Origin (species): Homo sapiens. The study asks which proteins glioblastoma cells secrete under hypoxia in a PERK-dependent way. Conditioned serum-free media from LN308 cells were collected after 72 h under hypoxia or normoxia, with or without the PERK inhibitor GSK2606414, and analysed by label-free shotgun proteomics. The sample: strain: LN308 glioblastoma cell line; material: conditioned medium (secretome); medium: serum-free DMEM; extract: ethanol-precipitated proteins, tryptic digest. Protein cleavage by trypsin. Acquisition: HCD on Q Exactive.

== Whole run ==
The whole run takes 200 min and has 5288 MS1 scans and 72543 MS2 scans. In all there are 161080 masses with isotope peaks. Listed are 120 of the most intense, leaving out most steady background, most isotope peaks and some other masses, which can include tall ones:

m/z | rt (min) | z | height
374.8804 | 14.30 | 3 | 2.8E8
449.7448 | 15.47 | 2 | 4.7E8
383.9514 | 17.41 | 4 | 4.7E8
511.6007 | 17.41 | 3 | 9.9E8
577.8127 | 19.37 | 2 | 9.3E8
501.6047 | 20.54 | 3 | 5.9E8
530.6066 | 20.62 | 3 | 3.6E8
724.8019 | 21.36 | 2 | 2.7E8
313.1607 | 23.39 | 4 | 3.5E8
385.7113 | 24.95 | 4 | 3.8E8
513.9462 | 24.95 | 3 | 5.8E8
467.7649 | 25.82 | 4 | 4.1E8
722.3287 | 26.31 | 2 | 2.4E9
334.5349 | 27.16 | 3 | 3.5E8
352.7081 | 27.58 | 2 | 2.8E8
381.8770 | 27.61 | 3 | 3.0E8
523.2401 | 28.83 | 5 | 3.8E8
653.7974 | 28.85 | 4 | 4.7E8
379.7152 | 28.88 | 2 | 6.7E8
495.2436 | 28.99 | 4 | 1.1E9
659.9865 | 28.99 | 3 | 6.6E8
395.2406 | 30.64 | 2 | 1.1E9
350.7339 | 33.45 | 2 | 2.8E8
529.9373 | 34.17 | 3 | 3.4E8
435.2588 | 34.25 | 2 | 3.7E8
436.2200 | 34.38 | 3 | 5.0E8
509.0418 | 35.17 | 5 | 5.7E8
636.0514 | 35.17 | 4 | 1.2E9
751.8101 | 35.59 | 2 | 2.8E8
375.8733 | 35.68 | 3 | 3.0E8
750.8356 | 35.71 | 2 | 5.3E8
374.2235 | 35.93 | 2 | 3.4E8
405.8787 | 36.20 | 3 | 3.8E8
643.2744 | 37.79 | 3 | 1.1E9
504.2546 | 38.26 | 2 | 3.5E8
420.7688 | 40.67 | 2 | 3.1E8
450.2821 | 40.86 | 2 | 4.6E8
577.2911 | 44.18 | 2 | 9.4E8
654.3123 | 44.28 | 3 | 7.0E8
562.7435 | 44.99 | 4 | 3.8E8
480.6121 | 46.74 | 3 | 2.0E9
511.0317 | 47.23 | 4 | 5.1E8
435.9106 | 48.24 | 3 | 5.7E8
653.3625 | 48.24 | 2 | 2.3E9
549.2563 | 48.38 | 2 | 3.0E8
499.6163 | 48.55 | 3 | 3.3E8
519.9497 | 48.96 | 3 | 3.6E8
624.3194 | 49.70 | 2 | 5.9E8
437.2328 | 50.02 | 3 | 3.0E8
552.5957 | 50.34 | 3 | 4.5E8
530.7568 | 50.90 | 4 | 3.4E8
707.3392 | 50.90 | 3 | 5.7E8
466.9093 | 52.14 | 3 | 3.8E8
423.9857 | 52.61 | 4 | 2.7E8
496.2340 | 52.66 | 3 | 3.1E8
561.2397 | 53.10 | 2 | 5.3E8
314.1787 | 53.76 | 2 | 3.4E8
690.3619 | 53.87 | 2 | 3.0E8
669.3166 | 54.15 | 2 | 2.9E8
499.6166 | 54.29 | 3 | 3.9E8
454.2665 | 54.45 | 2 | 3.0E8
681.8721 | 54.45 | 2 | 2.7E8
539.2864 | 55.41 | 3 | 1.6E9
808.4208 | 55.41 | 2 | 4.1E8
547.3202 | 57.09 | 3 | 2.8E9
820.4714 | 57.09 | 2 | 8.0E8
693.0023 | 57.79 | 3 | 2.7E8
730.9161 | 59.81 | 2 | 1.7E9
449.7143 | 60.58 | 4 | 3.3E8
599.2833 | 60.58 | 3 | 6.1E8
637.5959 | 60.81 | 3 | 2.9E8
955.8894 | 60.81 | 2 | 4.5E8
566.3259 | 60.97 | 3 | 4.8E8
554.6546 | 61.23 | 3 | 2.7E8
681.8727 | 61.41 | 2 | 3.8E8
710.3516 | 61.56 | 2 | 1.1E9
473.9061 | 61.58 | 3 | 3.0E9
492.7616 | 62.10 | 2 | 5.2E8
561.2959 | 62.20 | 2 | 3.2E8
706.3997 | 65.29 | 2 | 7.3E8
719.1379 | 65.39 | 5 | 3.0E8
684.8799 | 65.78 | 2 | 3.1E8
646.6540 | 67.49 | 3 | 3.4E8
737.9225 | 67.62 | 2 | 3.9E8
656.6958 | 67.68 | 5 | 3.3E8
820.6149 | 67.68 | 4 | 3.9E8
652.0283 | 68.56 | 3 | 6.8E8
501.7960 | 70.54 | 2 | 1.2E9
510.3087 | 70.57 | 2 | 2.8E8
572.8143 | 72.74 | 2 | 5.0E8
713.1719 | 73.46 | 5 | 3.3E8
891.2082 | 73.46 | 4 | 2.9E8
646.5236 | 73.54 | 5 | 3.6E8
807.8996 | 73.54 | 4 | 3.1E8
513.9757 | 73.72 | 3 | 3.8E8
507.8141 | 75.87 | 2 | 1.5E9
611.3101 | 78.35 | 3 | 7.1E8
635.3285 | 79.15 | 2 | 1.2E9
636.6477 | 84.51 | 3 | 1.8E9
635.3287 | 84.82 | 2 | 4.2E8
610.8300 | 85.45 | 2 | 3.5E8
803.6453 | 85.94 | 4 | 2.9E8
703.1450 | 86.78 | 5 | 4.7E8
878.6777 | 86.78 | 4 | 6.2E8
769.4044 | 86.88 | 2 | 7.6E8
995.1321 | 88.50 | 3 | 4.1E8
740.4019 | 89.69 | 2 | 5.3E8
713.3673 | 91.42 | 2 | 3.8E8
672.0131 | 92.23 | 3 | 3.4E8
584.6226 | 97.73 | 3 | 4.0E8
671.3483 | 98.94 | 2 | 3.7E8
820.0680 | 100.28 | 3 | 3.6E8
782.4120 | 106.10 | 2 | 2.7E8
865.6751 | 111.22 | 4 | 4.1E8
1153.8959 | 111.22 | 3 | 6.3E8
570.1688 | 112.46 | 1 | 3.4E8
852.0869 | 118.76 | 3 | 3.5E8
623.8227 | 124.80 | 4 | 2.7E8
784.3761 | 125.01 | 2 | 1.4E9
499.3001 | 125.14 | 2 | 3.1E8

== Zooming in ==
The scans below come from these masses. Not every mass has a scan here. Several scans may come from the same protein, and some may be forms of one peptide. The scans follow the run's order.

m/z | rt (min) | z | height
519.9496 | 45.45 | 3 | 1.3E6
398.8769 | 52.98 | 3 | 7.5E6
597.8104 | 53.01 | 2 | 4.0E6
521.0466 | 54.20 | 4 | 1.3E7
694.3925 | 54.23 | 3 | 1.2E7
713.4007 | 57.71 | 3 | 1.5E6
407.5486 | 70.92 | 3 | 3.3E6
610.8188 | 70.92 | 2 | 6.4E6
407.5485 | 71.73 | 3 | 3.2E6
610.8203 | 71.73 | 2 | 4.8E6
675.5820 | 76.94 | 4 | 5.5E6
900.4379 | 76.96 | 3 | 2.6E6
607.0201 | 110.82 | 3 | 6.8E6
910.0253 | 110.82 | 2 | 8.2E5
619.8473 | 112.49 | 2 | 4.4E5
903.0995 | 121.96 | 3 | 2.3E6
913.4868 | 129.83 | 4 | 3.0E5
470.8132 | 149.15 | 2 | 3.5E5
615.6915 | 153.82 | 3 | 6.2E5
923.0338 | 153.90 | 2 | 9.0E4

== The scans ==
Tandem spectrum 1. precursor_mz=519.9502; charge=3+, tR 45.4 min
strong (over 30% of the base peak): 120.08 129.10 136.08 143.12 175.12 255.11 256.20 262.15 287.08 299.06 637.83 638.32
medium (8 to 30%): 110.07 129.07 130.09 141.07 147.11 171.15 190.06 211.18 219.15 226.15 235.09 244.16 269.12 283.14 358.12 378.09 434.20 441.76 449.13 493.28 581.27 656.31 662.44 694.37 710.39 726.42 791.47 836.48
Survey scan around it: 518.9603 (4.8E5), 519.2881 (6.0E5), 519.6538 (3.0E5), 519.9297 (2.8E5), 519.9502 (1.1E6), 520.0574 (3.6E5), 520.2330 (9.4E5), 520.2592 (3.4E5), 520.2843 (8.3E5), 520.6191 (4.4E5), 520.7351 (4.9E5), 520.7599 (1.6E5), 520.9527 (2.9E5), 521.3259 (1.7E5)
Ranked matches: no confident match

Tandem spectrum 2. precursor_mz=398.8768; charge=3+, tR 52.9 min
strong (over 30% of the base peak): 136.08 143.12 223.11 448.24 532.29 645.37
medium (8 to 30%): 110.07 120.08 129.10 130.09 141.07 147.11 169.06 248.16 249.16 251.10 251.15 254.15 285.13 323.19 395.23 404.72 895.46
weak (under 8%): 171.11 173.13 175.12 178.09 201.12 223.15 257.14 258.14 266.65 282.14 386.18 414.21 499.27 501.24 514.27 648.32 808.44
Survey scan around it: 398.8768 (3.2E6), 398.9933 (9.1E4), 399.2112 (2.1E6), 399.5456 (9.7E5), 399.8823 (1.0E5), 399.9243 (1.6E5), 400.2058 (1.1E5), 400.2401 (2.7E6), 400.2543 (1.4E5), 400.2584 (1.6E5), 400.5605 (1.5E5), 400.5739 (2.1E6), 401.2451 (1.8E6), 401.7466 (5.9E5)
Ranked matches: {"EGISYLHFTK": "99%"}
Peak annotations: 110.07 (imm H); 120.08 (imm F); 129.10 (y1-H2O); 130.09 (y1-NH3); 136.08 (imm Y); 143.12 (internal GI-CO); 147.11 (y1); 169.06 (b2-H2O); 171.11 (internal GI); 173.13 (internal IS-CO); 201.12 (internal IS); 223.11 (internal SY-CO); 223.15 (internal LH-CO); 248.16 (y2); 251.10 (internal SY); 251.15 (internal LH); 257.14 (internal HF-CO); 258.14 (internal GIS); 266.65 (y4++); 282.14 (b3-H2O); 285.13 (internal HF); 323.19 (y5++); 386.18 (internal HFT); 395.23 (y3); 404.72 (y6++); 414.21 (internal YLH); 448.24 (y7++); 499.27 (internal LHFT); 501.24 (internal SYLH); 514.27 (y4-H2O); 532.29 (y4); 645.37 (y5); 808.44 (y6); 895.46 (y7)

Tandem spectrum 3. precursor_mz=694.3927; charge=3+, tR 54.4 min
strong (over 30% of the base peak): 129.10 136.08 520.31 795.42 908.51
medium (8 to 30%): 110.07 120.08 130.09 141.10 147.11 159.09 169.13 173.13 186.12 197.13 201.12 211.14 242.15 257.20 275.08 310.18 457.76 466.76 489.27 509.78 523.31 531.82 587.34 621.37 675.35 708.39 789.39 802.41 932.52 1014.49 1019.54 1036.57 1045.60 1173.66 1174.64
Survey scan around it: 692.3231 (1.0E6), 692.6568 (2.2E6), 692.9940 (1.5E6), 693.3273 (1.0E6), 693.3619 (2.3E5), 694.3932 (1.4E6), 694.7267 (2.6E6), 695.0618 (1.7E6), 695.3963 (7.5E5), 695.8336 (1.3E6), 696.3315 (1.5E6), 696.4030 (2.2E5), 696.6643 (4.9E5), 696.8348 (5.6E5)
Ranked matches: {"KKPVAGTYSLQISSTPLYK": "99%"}
Peak annotations: 129.10 (b2++); 130.09 (y1-NH3); 136.08 (imm Y); 147.11 (y1); 169.13 (internal PV-CO); 173.13 (internal SL-CO); 197.13 (internal PV); 201.12 (internal SL); 211.14 (internal PL); 242.15 (internal LQ); 257.20 (b2); 310.18 (y2); 457.76 (b9-H2O++); 466.76 (b9++); 509.78 (y9-H2O++); 520.31 (y4); 523.31 (b10++); 587.34 (b11++); 708.39 (y6); 795.42 (y7); 908.51 (y8); 932.52 (b9); 1019.54 (y9-NH3); 1036.57 (y9); 1045.60 (b10); 1173.66 (b11)

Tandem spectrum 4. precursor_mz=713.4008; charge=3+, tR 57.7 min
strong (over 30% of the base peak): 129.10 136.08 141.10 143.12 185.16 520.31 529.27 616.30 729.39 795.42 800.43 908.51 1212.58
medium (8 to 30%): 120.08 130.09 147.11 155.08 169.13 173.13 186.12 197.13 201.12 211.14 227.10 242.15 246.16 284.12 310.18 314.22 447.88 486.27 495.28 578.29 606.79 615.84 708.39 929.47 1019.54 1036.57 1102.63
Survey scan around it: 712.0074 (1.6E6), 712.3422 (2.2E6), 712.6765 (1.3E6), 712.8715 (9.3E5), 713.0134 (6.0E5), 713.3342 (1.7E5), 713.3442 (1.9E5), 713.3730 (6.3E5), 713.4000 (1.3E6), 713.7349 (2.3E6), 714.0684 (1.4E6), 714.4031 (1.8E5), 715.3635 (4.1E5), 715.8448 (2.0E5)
Against scan 3, this peptide measures about 57.02 Da heavier. Shared peaks include that scan's y1, y2, y4, y6, y7, y8 and y9. Shifted by that mass, divided by the ion's charge: that scan's b2 to 314.22, b9++ to 495.28, b10 to 1102.63, b11++ to 615.84.
Ranked matches: {"(cam)-KKPVAGTYSLQISSTPLYK": "70%", "K(cam)KPVAGTYSLQISSTPLYK": "15%", "KK(cam)PVAGTYSLQISSTPLYK": "5%"}
The peaks do not settle the modification site.
Peak annotations under the best match: 129.10 (y1-H2O); 130.09 (y1-NH3); 136.08 (imm Y); 147.11 (y1); 169.13 (internal PV-CO); 173.13 (internal SL-CO); 186.12 (b1); 197.13 (internal PV); 201.12 (internal SL); 211.14 (internal PL); 242.15 (internal LQ); 310.18 (y2); 314.22 (b2); 486.27 (b9-H2O++); 495.28 (b9++); 520.31 (y4); 615.84 (b11++); 708.39 (y6); 795.42 (y7); 908.51 (y8); 1019.54 (y9-NH3); 1036.57 (y9); 1102.63 (b10)

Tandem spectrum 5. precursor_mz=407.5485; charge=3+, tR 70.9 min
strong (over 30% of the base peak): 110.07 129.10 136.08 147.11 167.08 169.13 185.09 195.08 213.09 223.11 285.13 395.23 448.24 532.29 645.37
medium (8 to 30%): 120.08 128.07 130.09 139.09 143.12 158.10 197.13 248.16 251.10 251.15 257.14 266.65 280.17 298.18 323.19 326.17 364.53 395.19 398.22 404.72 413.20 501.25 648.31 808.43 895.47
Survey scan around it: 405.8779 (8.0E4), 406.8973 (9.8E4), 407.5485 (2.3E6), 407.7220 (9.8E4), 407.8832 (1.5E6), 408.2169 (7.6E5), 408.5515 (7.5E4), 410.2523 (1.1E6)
Against scan 2, this peptide measures about 26.02 Da heavier. The peaks in common include scan 2's y4, y4++, y5, y5++, y6, y6++, y7 and y7++.
Ranked matches: {"(+26)-EGISYLHFTK": "85%"}
Peak annotations: 110.07 (imm H); 120.08 (imm F); 128.07 (a1); 129.10 (y1-H2O); 130.09 (y1-NH3); 136.08 (imm Y); 147.11 (y1); 185.09 (a2); 195.08 (b2-H2O); 213.09 (b2); 223.11 (internal SY-CO); 248.16 (y2); 251.10 (internal SY); 251.15 (internal LH); 257.14 (internal HF-CO); 266.65 (y4++); 285.13 (internal HF); 298.18 (a3); 323.19 (y5++); 326.17 (b3); 395.19 (b4-H2O); 395.23 (y3); 398.22 (internal LHF); 404.72 (y6++); 413.20 (b4); 448.24 (y7++); 501.25 (internal SYLH); 532.29 (y4); 645.37 (y5); 808.43 (y6); 895.47 (y7)

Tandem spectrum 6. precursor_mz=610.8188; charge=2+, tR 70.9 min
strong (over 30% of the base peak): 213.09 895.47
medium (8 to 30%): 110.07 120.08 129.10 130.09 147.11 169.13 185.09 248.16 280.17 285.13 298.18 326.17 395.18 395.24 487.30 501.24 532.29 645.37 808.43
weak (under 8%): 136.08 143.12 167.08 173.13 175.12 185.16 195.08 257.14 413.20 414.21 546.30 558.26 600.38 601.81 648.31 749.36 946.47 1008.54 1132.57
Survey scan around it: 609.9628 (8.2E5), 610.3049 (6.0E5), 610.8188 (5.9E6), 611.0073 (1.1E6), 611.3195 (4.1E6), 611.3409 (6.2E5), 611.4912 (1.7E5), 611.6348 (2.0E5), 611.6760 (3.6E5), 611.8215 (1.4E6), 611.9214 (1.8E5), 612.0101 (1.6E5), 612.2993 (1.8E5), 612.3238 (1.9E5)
The same neutral mass as scan 5, in a different charge state and at about the same time. The peaks in common include that scan's b3, b4, y1, y2, y4, y5, y6 and y7.
Ranked matches: {"(+26)-EGISYLHFTK": "80%"}
Peak annotations: 110.07 (imm H); 120.08 (imm F); 129.10 (y1-H2O); 130.09 (y1-NH3); 136.08 (imm Y); 147.11 (y1); 185.09 (a2); 195.08 (b2-H2O); 213.09 (b2); 248.16 (y2); 257.14 (internal HF-CO); 285.13 (internal HF); 298.18 (a3); 326.17 (b3); 413.20 (b4); 414.21 (internal YLH); 501.24 (internal SYLH); 532.29 (y4); 558.26 (b5-H2O); 601.81 (p-H2O++); 645.37 (y5); 808.43 (y6); 895.47 (y7); 1008.54 (y8)

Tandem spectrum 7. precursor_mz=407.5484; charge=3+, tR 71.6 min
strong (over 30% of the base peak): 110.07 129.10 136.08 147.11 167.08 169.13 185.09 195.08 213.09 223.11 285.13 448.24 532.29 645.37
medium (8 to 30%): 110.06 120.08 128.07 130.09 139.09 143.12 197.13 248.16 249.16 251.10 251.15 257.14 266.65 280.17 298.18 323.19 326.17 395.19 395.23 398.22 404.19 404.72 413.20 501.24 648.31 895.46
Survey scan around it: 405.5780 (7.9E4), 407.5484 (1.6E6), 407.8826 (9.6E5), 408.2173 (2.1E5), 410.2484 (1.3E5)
The same precursor as scan 5. Recurring here: that scan's y3, y4, y4++, y5, y5++, y6++, y7 and y7++.
Ranked matches: {"(+26)-EGISYLHFTK": "85%"}
Peak annotations: 110.07 (imm H); 120.08 (imm F); 128.07 (a1); 129.10 (y1-H2O); 130.09 (y1-NH3); 136.08 (imm Y); 147.11 (y1); 185.09 (a2); 195.08 (b2-H2O); 213.09 (b2); 223.11 (internal SY-CO); 248.16 (y2); 251.10 (internal SY); 251.15 (internal LH); 257.14 (internal HF-CO); 266.65 (y4++); 285.13 (internal HF); 298.18 (a3); 323.19 (y5++); 326.17 (b3); 395.19 (b4-H2O); 395.23 (y3); 398.22 (internal LHF); 404.72 (y6++); 413.20 (b4); 448.24 (y7++); 501.24 (internal SYLH); 532.29 (y4); 645.37 (y5); 895.46 (y7)

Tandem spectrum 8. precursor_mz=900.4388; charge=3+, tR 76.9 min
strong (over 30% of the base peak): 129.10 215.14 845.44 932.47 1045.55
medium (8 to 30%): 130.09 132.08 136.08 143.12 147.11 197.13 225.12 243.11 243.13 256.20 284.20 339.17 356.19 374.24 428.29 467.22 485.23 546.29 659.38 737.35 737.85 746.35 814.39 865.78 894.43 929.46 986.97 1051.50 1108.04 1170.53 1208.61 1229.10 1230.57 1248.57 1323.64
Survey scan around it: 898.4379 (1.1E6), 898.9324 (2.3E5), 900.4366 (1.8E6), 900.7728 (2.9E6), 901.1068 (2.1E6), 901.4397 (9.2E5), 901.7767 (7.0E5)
Ranked matches: {"ELNQLEDKYDKDYLSGELGDNLK": "99%"}
Peak annotations: 129.10 (y1-H2O); 130.09 (y1-NH3); 136.08 (imm Y); 147.11 (y1); 215.14 (a2); 225.12 (b2-H2O); 243.11 (internal NQ); 243.13 (b2); 339.17 (b3-H2O); 356.19 (internal LNQ); 374.24 (y3); 467.22 (b4-H2O); 485.23 (b4); 546.29 (y5); 659.38 (y6); 737.35 (b12-H2O++); 737.85 (b12-NH3++); 746.35 (b12++); 845.44 (y8); 894.43 (p-H2O+++); 929.46 (y16++); 932.47 (y9); 986.97 (y17++); 1045.55 (y10); 1051.50 (y18++); 1108.04 (y19++); 1208.61 (y11); 1229.10 (y21++); 1230.57 (b10-H2O); 1248.57 (b10); 1323.64 (y12)

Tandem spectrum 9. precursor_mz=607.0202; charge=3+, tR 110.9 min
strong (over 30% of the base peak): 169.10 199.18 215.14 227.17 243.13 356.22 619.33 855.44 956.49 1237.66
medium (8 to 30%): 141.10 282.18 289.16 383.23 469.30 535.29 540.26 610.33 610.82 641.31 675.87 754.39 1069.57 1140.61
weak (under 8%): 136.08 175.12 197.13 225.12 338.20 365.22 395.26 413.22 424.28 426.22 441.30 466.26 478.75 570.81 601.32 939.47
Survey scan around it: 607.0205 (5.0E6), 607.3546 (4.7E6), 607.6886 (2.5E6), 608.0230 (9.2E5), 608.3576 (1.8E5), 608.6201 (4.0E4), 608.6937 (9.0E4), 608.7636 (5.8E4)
Ranked matches: {"ILELLPALTTLTNHNR": "99%"}
Peak annotations: 141.10 (internal PA-CO); 169.10 (internal PA); 175.12 (y1); 197.13 (internal LT-H2O); 199.18 (a2); 215.14 (internal LT); 225.12 (internal LE-H2O); 227.17 (b2); 243.13 (internal LE); 282.18 (internal LPA); 289.16 (y2); 338.20 (b3-H2O); 356.22 (b3); 383.23 (internal PALT); 395.26 (internal LLPA); 426.22 (y3); 441.30 (a4); 469.30 (b4); 478.75 (y8++); 535.29 (y9++); 540.26 (y4); 570.81 (y10++); 610.33 (y11-H2O++); 610.82 (y11-NH3++); 619.33 (y11++); 641.31 (y5); 675.87 (y12++); 754.39 (y6); 855.44 (y7); 939.47 (y8-NH3); 956.49 (y8); 1069.57 (y9); 1140.61 (y10); 1237.66 (y11)

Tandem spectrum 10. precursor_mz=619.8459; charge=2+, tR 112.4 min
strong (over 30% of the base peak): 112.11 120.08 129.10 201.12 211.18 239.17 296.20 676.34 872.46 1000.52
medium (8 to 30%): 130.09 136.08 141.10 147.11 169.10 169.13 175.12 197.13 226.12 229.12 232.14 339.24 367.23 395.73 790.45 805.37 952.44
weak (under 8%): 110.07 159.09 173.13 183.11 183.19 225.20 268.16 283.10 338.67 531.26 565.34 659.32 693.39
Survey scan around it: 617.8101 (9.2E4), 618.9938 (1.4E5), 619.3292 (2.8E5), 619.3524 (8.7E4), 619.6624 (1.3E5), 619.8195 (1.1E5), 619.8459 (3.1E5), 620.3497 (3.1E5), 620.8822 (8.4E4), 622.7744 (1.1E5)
Ranked matches: {"(+26)-VLGAPVPAFEGR": "85%"}
Peak annotations: 120.08 (imm F); 141.10 (internal AP-CO); 169.10 (internal AP); 169.13 (internal PV-CO); 175.12 (y1); 197.13 (internal PV); 211.18 (a2); 226.12 (internal GAP); 232.14 (y2); 239.17 (b2); 268.16 (internal APV); 296.20 (b3); 338.67 (y6++); 339.24 (a4); 367.23 (b4); 659.32 (y6-NH3); 676.34 (y6); 872.46 (y8); 1000.52 (y10)

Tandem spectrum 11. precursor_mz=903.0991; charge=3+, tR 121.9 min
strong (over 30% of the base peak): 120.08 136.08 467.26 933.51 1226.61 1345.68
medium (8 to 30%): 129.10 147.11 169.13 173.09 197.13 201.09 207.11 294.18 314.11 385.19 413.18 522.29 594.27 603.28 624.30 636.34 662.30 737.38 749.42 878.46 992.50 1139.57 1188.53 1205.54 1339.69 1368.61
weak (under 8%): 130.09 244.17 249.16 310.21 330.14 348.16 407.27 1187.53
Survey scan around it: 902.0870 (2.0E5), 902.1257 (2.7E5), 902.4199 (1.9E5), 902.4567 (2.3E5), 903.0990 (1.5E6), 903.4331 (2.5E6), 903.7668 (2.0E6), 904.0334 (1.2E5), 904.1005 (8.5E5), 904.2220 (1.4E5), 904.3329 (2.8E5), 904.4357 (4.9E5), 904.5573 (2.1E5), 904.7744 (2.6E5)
Ranked matches: {"EAFAKVDTDGNGYISFNELNDLFK": "99%"}
Peak annotations: 120.08 (imm F); 129.10 (y1-H2O); 130.09 (y1-NH3); 136.08 (imm Y); 147.11 (y1); 173.09 (a2); 201.09 (b2); 294.18 (y2); 330.14 (b3-H2O); 348.16 (b3); 407.27 (y3); 522.29 (y4); 594.27 (b12-H2O++); 603.28 (b12++); 636.34 (y5); 749.42 (y6); 878.46 (y7); 992.50 (y8); 1139.57 (y9); 1187.53 (b12-H2O); 1188.53 (b12-H2O isotope); 1205.54 (b12); 1226.61 (y10); 1339.69 (y11); 1368.61 (b13)

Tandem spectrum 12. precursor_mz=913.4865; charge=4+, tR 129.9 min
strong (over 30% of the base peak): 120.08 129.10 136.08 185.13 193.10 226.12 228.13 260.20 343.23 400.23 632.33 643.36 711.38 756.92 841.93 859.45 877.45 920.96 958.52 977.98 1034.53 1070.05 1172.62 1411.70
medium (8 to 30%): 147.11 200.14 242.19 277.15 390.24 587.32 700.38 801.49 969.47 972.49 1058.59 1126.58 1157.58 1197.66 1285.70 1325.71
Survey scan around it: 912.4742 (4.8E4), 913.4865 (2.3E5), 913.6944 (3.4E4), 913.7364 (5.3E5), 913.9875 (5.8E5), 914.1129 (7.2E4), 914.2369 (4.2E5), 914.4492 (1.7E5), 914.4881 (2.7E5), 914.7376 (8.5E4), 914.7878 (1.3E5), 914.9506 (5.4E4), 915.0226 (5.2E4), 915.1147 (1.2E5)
Ranked matches: {"KLTPFTIQENLNLALNSASAIGC(cam)HVVNIGAEDLK": "99%"}
Peak annotations: 120.08 (imm F); 129.10 (y1-H2O); 147.11 (y1); 185.13 (internal LA); 200.14 (internal NL-CO); 228.13 (internal NL); 242.19 (b2); 260.20 (y2); 343.23 (b3); 587.32 (internal PFTIQ); 632.33 (y6); 643.36 (b11++); 700.38 (b12++); 756.92 (b13++); 801.49 (b7); 841.93 (y16++); 859.45 (y8); 877.45 (y17++); 920.96 (y18++); 958.52 (y9); 969.47 (y19-NH3++); 977.98 (y19++); 1034.53 (y20++); 1058.59 (b9); 1070.05 (y21++); 1126.58 (y22++); 1172.62 (b10); 1285.70 (b11); 1411.70 (y13)

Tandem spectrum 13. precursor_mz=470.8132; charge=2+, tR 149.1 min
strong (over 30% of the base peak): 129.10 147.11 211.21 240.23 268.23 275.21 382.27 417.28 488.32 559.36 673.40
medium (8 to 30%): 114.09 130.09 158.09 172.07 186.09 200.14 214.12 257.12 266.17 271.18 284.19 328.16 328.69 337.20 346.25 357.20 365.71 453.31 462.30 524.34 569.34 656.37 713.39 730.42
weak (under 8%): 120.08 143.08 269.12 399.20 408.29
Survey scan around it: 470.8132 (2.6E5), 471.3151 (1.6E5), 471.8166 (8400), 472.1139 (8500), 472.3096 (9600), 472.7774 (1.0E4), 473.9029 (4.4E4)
Ranked matches: {"(myr)-GNAAAAKK": "90%"}
Peak annotations: 129.10 (y1-H2O); 130.09 (y1-NH3); 143.08 (internal AA); 147.11 (y1); 158.09 (internal NA-CO); 186.09 (internal NA); 200.14 (internal AK); 214.12 (internal AAA); 240.23 (a1); 257.12 (internal NAA); 268.23 (b1); 271.18 (internal AAK); 275.21 (y2); 328.16 (internal NAAA); 328.69 (y7-NH3++); 337.20 (y7++); 346.25 (y3); 382.27 (b2); 417.28 (y4); 453.31 (b3); 462.30 (p-NH3++); 488.32 (y5); 524.34 (b4); 559.36 (y6); 656.37 (y7-NH3); 673.40 (y7)

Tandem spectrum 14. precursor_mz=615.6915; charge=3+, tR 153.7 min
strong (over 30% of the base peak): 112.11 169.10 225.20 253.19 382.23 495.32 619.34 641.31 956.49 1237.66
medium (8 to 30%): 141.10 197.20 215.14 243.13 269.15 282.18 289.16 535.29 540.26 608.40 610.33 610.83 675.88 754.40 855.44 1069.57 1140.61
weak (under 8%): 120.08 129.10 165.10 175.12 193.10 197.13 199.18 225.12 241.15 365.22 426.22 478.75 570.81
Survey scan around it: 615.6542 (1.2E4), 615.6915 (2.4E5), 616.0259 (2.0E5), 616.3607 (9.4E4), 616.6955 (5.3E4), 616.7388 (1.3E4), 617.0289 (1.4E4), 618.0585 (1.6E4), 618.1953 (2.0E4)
Relative to scan 9, the neutral mass is about 26.01 Da heavier. Shared peaks include that scan's y8++, y9, y9++, y10, y10++, y11, y11++ and y12++. Moved by the same mass: scan 9's b2 to 253.19, b3 to 382.23, b4 to 495.32.
Ranked matches: {"(+26)-ILELLPALTTLTNHNR": "85%"}
Peak annotations: 112.11 (a1); 141.10 (internal PA-CO); 169.10 (internal PA); 175.12 (y1); 197.13 (internal LT-H2O); 215.14 (internal LT); 225.12 (internal LE-H2O); 225.20 (a2); 243.13 (internal LE); 253.19 (b2); 282.18 (internal LPA); 289.16 (y2); 382.23 (b3); 426.22 (y3); 478.75 (y8++); 495.32 (b4); 535.29 (y9++); 540.26 (y4); 570.81 (y10++); 608.40 (b5); 610.33 (y11-H2O++); 610.83 (y11-NH3++); 619.34 (y11++); 641.31 (y5); 675.88 (y12++); 754.40 (y6); 855.44 (y7); 956.49 (y8); 1069.57 (y9); 1140.61 (y10); 1237.66 (y11)

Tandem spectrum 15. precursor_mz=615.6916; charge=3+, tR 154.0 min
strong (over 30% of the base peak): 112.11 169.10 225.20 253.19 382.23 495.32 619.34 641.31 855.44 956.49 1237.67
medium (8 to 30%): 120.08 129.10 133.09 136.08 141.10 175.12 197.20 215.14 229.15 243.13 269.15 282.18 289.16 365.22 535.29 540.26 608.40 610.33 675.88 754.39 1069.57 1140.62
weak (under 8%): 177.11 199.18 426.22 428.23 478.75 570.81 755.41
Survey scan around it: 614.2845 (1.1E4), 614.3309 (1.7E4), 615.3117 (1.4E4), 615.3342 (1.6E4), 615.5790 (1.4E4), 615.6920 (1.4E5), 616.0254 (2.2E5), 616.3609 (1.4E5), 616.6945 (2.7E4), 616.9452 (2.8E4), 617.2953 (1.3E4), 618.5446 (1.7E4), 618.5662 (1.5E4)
The same precursor as scan 14 and at about the same time. Shared peaks include that scan's y8++, y9, y9++, y10, y10++, y11, y11++ and y12++.
Ranked matches: {"(+26)-ILELLPALTTLTNHNR": "90%"}
Peak annotations: 112.11 (a1); 141.10 (internal PA-CO); 169.10 (internal PA); 175.12 (y1); 215.14 (internal LT); 225.20 (a2); 243.13 (internal LE); 253.19 (b2); 282.18 (internal LPA); 289.16 (y2); 382.23 (b3); 426.22 (y3); 428.23 (y7++); 478.75 (y8++); 495.32 (b4); 535.29 (y9++); 540.26 (y4); 570.81 (y10++); 608.40 (b5); 610.33 (y11-H2O++); 619.34 (y11++); 641.31 (y5); 675.88 (y12++); 754.39 (y6); 855.44 (y7); 956.49 (y8); 1069.57 (y9); 1140.62 (y10); 1237.67 (y11)

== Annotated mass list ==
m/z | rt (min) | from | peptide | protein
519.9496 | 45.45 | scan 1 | not assigned | -
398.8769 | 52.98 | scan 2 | EGISYLHFTK | FBN1
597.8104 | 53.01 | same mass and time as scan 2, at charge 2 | EGISYLHFTK | FBN1
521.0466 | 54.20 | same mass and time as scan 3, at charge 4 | KKPVAGTYSLQISSTPLYK | FBN1
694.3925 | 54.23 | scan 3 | KKPVAGTYSLQISSTPLYK | FBN1
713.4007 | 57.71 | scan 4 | (cam)-KKPVAGTYSLQISSTPLYK (site uncertain) | FBN1
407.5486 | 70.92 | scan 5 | (+26)-EGISYLHFTK | FBN1
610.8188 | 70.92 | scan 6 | (+26)-EGISYLHFTK (uncertain) | FBN1, if the peptide is right
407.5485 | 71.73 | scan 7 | (+26)-EGISYLHFTK | FBN1
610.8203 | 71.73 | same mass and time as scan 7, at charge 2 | (+26)-EGISYLHFTK | FBN1
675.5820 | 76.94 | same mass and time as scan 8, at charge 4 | ELNQLEDKYDKDYLSGELGDNLK | FBN1
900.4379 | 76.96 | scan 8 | ELNQLEDKYDKDYLSGELGDNLK | FBN1
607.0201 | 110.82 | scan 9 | ILELLPALTTLTNHNR | FBN1
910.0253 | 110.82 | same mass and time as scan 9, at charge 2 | ILELLPALTTLTNHNR | FBN1
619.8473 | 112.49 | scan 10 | (+26)-VLGAPVPAFEGR | AGRN
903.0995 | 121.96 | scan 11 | EAFAKVDTDGNGYISFNELNDLFK | LCP1
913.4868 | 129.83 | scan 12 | KLTPFTIQENLNLALNSASAIGC(cam)HVVNIGAEDLK | LCP1
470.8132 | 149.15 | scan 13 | (myr)-GNAAAAKK | PRKACA
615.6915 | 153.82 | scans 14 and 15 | (+26)-ILELLPALTTLTNHNR | FBN1
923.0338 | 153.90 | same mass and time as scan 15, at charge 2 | (+26)-ILELLPALTTLTNHNR | FBN1

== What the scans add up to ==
- Scans 2, 3, 4, 5, 7, 8, 9, 14 and 15: 4 peptides of Fibrillin-1 (FBN1, P35555). These scans cover residues 2777-2792, 2810-2838 and 2841-2863 of its 2871 residues. Scan 6 may belong here too.
- Scans 11 and 12: 2 peptides of Plastin-2 (LCP1, P13796). These scans cover residues 16-39 and 184-217 of its 627 residues.